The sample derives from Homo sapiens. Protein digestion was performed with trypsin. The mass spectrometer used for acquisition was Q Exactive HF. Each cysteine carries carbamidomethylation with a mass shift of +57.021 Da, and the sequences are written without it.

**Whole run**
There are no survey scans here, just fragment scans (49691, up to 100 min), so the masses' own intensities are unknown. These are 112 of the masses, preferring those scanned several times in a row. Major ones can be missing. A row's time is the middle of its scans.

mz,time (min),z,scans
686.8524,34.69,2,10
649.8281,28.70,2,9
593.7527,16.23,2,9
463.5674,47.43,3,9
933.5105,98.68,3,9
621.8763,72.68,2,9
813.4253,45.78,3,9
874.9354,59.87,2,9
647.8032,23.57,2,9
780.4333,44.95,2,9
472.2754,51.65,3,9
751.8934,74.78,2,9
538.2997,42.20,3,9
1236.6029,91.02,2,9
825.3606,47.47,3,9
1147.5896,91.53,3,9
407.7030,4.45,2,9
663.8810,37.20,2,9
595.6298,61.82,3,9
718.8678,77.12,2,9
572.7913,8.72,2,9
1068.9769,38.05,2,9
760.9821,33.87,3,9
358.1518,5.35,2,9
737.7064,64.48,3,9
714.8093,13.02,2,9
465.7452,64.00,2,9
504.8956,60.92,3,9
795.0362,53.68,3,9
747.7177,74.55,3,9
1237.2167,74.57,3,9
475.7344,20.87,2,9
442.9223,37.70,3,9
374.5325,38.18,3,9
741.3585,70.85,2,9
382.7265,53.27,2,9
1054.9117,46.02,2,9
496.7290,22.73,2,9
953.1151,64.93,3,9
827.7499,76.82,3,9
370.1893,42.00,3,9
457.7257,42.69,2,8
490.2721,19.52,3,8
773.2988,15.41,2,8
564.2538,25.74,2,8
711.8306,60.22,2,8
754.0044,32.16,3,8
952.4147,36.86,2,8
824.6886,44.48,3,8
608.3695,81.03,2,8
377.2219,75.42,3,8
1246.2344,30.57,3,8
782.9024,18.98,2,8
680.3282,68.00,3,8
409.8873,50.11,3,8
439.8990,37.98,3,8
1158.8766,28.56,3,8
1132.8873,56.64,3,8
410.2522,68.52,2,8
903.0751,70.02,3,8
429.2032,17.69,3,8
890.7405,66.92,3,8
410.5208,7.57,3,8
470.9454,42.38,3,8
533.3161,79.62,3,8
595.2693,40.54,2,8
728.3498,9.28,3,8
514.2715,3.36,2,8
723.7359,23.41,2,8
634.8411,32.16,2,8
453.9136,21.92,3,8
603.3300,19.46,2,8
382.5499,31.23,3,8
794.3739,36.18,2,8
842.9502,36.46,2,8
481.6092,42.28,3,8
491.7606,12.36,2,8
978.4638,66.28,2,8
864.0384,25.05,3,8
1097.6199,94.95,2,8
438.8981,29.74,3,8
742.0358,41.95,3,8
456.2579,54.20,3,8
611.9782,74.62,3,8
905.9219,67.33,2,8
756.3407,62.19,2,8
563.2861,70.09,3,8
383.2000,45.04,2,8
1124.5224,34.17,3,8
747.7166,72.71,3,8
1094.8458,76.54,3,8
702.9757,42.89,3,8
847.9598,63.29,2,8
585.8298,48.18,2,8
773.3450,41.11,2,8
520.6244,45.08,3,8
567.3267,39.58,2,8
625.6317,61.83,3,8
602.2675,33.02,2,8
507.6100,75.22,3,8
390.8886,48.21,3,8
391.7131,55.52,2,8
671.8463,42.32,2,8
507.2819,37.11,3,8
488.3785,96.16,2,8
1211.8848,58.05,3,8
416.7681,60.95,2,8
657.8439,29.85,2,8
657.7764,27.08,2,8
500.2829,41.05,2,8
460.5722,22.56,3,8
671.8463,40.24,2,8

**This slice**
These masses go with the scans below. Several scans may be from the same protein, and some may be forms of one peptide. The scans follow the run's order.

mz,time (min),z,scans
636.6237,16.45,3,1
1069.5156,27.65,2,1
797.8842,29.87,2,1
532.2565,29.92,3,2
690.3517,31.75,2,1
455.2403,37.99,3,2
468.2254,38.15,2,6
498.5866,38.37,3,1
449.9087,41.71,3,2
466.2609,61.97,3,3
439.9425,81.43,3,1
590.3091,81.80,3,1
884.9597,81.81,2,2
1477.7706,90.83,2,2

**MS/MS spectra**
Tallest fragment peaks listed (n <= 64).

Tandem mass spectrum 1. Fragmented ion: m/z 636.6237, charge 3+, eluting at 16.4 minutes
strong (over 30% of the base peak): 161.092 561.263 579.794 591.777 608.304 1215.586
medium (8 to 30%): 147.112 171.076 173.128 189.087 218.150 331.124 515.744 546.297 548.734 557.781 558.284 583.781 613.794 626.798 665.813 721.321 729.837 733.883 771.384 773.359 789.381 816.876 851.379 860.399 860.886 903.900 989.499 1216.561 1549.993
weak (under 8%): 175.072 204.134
Leading candidate: TSSSSQDPESLQDRGEGK, probability 0.99
Annotated peaks: 147.11 (y1); 161.09 (a2); 171.08 (b2-H2O); 175.07 (int SS); 189.09 (b2); 204.13 (y2); 331.12 (int SQD); 546.30 (y5); 608.30 (y11²⁺); 665.81 (y12²⁺); 729.84 (y13²⁺); 773.36 (y14²⁺); 789.38 (y7); 816.88 (y15²⁺); 851.38 (y16-H2O²⁺); 860.40 (y16²⁺); 903.90 (y17²⁺); 989.50 (y9); 1215.59 (y11)

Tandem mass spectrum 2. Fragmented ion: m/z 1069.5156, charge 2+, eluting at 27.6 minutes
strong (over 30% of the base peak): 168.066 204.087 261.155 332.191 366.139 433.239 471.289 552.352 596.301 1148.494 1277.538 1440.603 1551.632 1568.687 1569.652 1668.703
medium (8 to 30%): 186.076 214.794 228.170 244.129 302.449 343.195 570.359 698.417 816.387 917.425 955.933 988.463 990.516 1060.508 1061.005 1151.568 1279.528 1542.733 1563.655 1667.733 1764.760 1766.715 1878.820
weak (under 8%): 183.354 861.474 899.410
Leading candidate: VKDKVQYECATGYYTAGGK, probability 0.99
Annotated peaks: 228.17 (b2); 244.13 (y3-NH3); 261.16 (y3); 332.19 (y4); 343.20 (b3); 433.24 (y5); 471.29 (b4); 552.35 (b5-H2O); 570.36 (b5); 596.30 (y6); 698.42 (b6); 816.39 (y8); 861.47 (b7); 899.41 (y9-H2O); 917.43 (y9); 955.93 (y17²⁺); 988.46 (y10); 990.52 (b8); 1060.51 (p-H2O²⁺); 1061.01 (p-NH3²⁺); 1148.49 (y11); 1277.54 (y12); 1440.60 (y13); 1542.73 (b13); 1551.63 (y14-NH3); 1667.73 (y15)

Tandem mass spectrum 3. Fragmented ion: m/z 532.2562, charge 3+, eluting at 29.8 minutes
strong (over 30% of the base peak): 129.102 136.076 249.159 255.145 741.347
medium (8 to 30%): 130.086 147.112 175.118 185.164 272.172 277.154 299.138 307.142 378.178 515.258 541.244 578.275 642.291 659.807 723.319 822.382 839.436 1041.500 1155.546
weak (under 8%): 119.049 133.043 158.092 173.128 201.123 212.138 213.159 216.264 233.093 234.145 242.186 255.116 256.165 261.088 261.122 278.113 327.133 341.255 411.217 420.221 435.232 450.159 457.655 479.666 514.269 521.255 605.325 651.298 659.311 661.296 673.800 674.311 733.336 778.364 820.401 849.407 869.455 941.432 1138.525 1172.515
Leading candidate: IYYNGDKVTYACK, probability 0.99
Annotated peaks: 129.10 (y1-H2O); 130.09 (y1-NH3); 133.04 (Imm-C(cam)); 136.08 (Imm-Y); 147.11 (y1); 173.13 (int VT-CO); 201.12 (int VT); 249.16 (a2); 277.15 (b2); 278.11 (int YN); 299.14 (int YY-CO); 307.14 (y2); 327.13 (int YY); 378.18 (y3); 435.23 (y7²⁺); 450.16 (int YNGD); 521.26 (y9²⁺); 541.24 (y4); 578.28 (y10²⁺); 642.29 (y5); 651.30 (y11-NH3²⁺); 659.81 (y11²⁺); 869.46 (y7); 1041.50 (y9); 1138.53 (y10-NH3); 1155.55 (y10)

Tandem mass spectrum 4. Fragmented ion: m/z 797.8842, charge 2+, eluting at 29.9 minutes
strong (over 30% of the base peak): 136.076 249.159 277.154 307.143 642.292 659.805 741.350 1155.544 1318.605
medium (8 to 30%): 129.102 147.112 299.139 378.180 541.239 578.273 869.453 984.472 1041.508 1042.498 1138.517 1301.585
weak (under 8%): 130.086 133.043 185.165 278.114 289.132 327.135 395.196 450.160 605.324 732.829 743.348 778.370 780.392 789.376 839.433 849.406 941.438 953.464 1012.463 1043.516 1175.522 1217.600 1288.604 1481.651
Same neutral mass as scan 3, at another charge and at about the same time. Recurring here: scan 3's y3, y4, y5, y7, y9, y10, y10²⁺ and y11²⁺.
Leading candidate: IYYNGDKVTYACK, probability 0.99
Annotated peaks: 129.10 (y1-H2O); 130.09 (y1-NH3); 133.04 (Imm-C(cam)); 136.08 (Imm-Y); 147.11 (y1); 249.16 (a2); 277.15 (b2); 278.11 (int YN); 289.13 (y2-H2O); 299.14 (int YY-CO); 307.14 (y2); 327.14 (int YY); 378.18 (y3); 450.16 (int YNGD); 541.24 (y4); 578.27 (y10²⁺); 642.29 (y5); 659.81 (y11²⁺); 732.83 (y12-NH3²⁺); 741.35 (y6); 789.38 (p-NH3²⁺); 869.45 (y7); 953.46 (b8); 984.47 (y8); 1041.51 (y9); 1138.52 (y10-NH3); 1155.54 (y10); 1217.60 (b10); 1288.60 (b11); 1301.59 (y11-NH3); 1318.61 (y11); 1481.65 (y12)

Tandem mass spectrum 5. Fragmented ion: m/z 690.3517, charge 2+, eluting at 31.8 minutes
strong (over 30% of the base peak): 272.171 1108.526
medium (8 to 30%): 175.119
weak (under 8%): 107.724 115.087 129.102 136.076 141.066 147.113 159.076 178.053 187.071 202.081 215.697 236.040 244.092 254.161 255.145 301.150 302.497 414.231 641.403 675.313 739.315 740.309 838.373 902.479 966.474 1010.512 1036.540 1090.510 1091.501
Leading candidate: NSVIKVPM[Dioxidation]MNSK, probability 0.25; NSVIKVPMM[Dioxidation]NSK, probability 0.15
Too few site-determining ions to place the modification firmly.
Annotated peaks (best match): 129.10 (y1-H2O); 147.11 (y1); 202.08 (b2); 301.15 (b3); 414.23 (b4); 641.40 (b6); 739.32 (y6); 838.37 (y7); 966.47 (y8)

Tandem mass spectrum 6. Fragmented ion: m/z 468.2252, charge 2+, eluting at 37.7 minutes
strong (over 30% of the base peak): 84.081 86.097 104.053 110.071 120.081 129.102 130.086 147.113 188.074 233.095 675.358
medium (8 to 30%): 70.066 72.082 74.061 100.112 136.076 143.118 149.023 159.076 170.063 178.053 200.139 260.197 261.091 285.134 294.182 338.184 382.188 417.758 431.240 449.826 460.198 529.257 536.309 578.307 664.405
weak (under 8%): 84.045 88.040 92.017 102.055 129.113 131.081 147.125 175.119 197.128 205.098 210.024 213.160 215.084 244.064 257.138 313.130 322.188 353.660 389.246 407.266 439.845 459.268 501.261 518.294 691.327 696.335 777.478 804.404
Leading candidate: MEPFHFK, probability 0.99
Annotated peaks: 70.07 (Imm-P); 84.05 (Imm-E-H2O); 84.08 (Imm-K-NH3); 102.06 (Imm-E); 104.05 (Imm-M); 110.07 (Imm-H); 120.08 (Imm-F); 129.10 (y1-H2O); 130.09 (y1-NH3); 147.11 (y1); 233.10 (a2); 257.14 (int FH-CO); 261.09 (b2); 285.13 (int FH); 294.18 (y2); 338.18 (y5²⁺); 382.19 (int PFH); 431.24 (y3); 529.26 (int PFHF); 578.31 (y4); 675.36 (y5); 804.40 (y6)

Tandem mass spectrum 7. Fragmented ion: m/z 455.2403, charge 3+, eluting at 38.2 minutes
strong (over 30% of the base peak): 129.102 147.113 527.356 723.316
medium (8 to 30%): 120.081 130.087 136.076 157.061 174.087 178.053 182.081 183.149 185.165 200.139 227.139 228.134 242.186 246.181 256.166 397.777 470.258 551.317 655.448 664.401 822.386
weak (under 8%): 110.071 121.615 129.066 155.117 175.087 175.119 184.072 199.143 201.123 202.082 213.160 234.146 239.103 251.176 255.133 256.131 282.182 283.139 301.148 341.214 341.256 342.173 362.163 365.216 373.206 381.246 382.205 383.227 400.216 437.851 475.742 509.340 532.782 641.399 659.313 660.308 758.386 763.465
Leading candidate: NSVIKVPM[Oxidation]MNSK, probability 0.35; NSVIKVPMM[Oxidation]NSK, probability 0.35
Too few site-determining ions to place the modification firmly.
Annotated peaks (best match): 129.10 (y1-H2O); 130.09 (y1-NH3); 147.11 (y1); 174.09 (a2); 184.07 (b2-H2O); 202.08 (b2); 234.15 (y2); 283.14 (b3-H2O); 301.15 (b3); 341.26 (int VIK); 362.16 (y6²⁺); 475.74 (y8²⁺); 641.40 (b6); 659.31 (y6-CH4SO); 723.32 (y6); 758.39 (y7-CH4SO); 822.39 (y7)

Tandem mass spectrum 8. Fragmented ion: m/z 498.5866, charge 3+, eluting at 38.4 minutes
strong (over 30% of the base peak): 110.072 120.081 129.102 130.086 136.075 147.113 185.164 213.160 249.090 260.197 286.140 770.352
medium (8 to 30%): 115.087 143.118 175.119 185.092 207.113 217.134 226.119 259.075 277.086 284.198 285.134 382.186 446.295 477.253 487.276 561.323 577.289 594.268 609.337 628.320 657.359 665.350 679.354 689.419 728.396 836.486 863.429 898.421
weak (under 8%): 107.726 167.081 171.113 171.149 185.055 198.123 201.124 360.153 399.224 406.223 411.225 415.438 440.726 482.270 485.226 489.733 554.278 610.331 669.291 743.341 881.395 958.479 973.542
Leading candidate: M[Oxidation]EPFHFKN[Deamidated]SVIK, probability 0.99
Annotated peaks: 110.07 (Imm-H); 120.08 (Imm-F); 129.10 (y1-H2O); 130.09 (y1-NH3); 147.11 (y1); 249.09 (a2); 259.08 (b2-H2O); 260.20 (y2); 277.09 (b2); 382.19 (int PFH); 446.30 (y4); 477.25 (p-CH4SO³⁺); 487.28 (y8²⁺); 561.32 (y5); 594.27 (b5-CH4SO); 609.34 (y10²⁺); 665.35 (y11-NH3²⁺); 689.42 (y6); 836.49 (y7); 973.54 (y8)

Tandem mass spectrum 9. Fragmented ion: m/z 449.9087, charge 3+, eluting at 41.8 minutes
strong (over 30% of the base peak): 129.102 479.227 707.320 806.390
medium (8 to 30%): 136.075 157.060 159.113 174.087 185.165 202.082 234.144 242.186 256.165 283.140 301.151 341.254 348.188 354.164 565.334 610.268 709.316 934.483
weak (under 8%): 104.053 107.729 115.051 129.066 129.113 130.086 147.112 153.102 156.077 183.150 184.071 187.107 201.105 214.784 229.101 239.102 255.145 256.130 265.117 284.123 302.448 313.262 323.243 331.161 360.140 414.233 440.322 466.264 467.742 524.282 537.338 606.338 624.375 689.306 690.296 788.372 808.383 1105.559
Leading candidate: NSVIKVPMMNSK, probability 0.99
Annotated peaks: 104.05 (Imm-M); 129.10 (y1-H2O); 130.09 (y1-NH3); 147.11 (y1); 159.11 (int SV-CO); 174.09 (a2); 184.07 (b2-H2O); 187.11 (int SV); 201.11 (int PM-CO); 202.08 (b2); 229.10 (int PM); 234.14 (y2); 242.19 (int IK); 283.14 (b3-H2O); 284.12 (b3-NH3); 301.15 (b3); 331.16 (y3-NH3); 341.25 (int VIK); 348.19 (y3); 354.16 (y6²⁺); 360.14 (int PMM); 414.23 (b4); 440.32 (int VIKV); 467.74 (y8²⁺); 479.23 (y4); 524.28 (y9²⁺); 610.27 (y5); 624.38 (b6-NH3); 689.31 (y6-H2O); 690.30 (y6-NH3); 707.32 (y6); 788.37 (y7-H2O); 806.39 (y7); 934.48 (y8)

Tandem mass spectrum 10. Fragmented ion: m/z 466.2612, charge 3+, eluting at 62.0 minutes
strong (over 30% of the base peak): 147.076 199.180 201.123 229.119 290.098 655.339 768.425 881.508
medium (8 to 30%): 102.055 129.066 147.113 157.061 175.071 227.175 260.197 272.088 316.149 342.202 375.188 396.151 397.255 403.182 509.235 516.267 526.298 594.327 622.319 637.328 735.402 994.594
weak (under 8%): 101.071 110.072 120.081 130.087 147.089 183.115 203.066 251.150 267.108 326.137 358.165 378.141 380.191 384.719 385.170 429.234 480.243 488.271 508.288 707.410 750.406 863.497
Leading candidate: TKVNWLAHNVSK, probability 0.35
Annotated peaks: 110.07 (Imm-H); 130.09 (y1-NH3); 147.11 (y1); 384.72 (y7²⁺); 655.34 (y6); 768.43 (y7)

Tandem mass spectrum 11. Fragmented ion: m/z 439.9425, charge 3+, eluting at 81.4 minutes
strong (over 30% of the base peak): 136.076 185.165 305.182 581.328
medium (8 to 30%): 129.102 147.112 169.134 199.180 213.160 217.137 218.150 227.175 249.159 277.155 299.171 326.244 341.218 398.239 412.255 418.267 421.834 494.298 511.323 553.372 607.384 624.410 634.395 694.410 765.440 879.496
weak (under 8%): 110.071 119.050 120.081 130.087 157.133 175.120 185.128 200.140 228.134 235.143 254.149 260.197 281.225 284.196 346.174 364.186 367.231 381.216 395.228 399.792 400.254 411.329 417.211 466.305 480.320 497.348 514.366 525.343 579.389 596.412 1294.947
Leading candidate: LVLLNAIYLSAK, probability 0.99
Annotated peaks: 129.10 (y1-H2O); 130.09 (y1-NH3); 136.08 (Imm-Y); 147.11 (y1); 157.13 (int AI-CO); 185.13 (int AI); 185.17 (a2); 199.18 (int LL-CO); 200.14 (y2-H2O); 213.16 (b2); 218.15 (y2); 227.18 (int LL); 228.13 (int LN); 249.16 (int IY-CO); 277.16 (int IY); 299.17 (int LNA); 305.18 (y3); 326.24 (b3); 341.22 (int LLN); 346.17 (int YLS-H2O); 364.19 (int YLS); 400.25 (y4-H2O); 412.26 (int LLNA); 418.27 (y4); 553.37 (b5); 581.33 (y5); 596.41 (a6); 607.38 (b6-NH3); 624.41 (b6); 694.41 (y6); 765.44 (y7); 879.50 (y8)

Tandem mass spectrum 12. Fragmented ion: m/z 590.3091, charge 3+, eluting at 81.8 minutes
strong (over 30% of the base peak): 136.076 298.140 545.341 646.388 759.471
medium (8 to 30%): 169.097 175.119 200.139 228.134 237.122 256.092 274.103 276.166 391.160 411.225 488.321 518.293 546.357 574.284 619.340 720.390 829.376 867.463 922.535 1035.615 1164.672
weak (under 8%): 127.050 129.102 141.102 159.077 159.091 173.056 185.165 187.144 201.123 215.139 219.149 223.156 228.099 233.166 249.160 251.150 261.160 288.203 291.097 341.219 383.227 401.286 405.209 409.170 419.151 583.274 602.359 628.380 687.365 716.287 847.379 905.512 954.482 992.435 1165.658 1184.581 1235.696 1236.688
Leading candidate: GDTYPAELYITGSILR, probability 0.99
Annotated peaks: 136.08 (Imm-Y); 141.10 (int PA-CO); 159.08 (int TG); 169.10 (int PA); 173.06 (b2); 175.12 (y1); 187.14 (int IT-CO); 201.12 (int SI); 215.14 (int IT); 256.09 (b3-H2O); 274.10 (b3); 288.20 (y2); 298.14 (int PAE); 401.29 (y3); 411.23 (int PAEL); 419.15 (b4-H2O); 488.32 (y4); 545.34 (y5); 574.28 (int PAELY); 628.38 (y6-H2O); 646.39 (y6); 716.29 (b7-H2O); 759.47 (y7); 829.38 (b8-H2O); 847.38 (b8); 905.51 (y8-NH3); 922.54 (y8); 992.44 (b9-H2O); 1035.62 (y9); 1164.67 (y10); 1235.70 (y11)

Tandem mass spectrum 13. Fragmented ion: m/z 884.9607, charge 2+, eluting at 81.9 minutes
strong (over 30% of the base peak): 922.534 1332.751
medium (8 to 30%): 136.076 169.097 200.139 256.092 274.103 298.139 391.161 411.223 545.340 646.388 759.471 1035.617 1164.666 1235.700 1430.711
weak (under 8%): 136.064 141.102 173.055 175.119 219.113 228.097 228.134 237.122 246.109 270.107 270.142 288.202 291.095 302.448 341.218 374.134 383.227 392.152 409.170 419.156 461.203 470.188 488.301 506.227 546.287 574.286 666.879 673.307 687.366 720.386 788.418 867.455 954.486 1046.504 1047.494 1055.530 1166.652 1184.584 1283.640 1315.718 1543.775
The same neutral mass as scan 12, in a different charge state and at about the same time. The peaks in common include that scan's y2, y5, y6, y7, y8, y9, y10 and y11.
Leading candidate: GDTYPAELYITGSILR, probability 0.99
Annotated peaks: 136.08 (Imm-Y); 141.10 (int PA-CO); 169.10 (int PA); 173.06 (b2); 175.12 (y1); 246.11 (a3); 256.09 (b3-H2O); 274.10 (b3); 288.20 (y2); 298.14 (int PAE); 411.22 (int PAEL); 419.16 (b4-H2O); 461.20 (int YPAE); 545.34 (y5); 574.29 (int PAELY); 646.39 (y6); 666.88 (y12²⁺); 687.37 (int PAELYI); 759.47 (y7); 922.53 (y8); 1035.62 (y9); 1164.67 (y10); 1235.70 (y11); 1315.72 (y12-NH3); 1332.75 (y12)

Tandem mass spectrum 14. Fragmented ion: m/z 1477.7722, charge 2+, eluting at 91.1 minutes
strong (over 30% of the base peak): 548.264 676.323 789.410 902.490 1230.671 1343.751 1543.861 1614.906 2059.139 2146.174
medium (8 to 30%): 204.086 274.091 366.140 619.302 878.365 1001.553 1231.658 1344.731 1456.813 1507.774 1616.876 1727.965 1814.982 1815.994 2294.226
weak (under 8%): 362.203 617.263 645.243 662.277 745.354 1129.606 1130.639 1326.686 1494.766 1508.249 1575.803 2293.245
Leading candidate: VETNM[Oxidation]AFSPFSIASLLTQVLLGAGENTK, probability 0.90
Annotated peaks: 362.20 (y3); 548.26 (y5); 619.30 (y6); 645.24 (b6-NH3); 662.28 (b6); 676.32 (y7); 745.35 (b7-CH4SO); 789.41 (y8); 878.37 (b8-H2O); 902.49 (y9); 1001.55 (y10); 1129.61 (y11); 1230.67 (y12); 1343.75 (y13); 1456.81 (y14); 1543.86 (y15); 1614.91 (y16); 1727.97 (y17); 2059.14 (y20); 2146.17 (y21); 2293.25 (y22)

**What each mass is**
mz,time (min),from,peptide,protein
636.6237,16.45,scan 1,TSSSSQDPESLQDRGEGK,SERPING1
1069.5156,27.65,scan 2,VKDKVQYECATGYYTAGGK,F13B
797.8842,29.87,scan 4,IYYNGDKVTYACK,F13B
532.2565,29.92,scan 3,IYYNGDKVTYACK,F13B
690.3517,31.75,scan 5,NSVIKVPM[Dioxidation]MNSK (only a guess),"SERPING1, if the peptide is right"
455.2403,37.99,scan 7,NSVIKVPM[Oxidation]MNSK (only a guess),"SERPING1, if the peptide is right"
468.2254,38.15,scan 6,MEPFHFK,SERPING1
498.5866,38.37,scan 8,M[Oxidation]EPFHFKN[Deamidated]SVIK,SERPING1
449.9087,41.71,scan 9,NSVIKVPMMNSK,SERPING1
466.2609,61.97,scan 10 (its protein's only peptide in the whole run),TKVNWLAHNVSK (only a guess),"PIK3CD, if the peptide is right (rests on one peptide)"
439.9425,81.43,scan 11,LVLLNAIYLSAK,SERPING1
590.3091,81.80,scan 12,GDTYPAELYITGSILR,F13B
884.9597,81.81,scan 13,GDTYPAELYITGSILR,F13B
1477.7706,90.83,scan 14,VETNM[Oxidation]AFSPFSIASLLTQVLLGAGENTK,SERPING1

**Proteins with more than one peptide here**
- Scans 1, 6, 8, 9, 11 and 14: 6 peptides of Plasma protease C1 inhibitor (SERPING1, P05155). These scans cover residues 27-44, 163-190, 287-298 and 310-328 of its 500 residues. Scans 5 and 7 may belong here too.
- Scans 2, 3, 4, 12 and 13: 3 peptides of Coagulation factor XIII B chain (F13B, P05160). These scans cover residues 172-190, 353-365 and 618-633 of its 661 residues.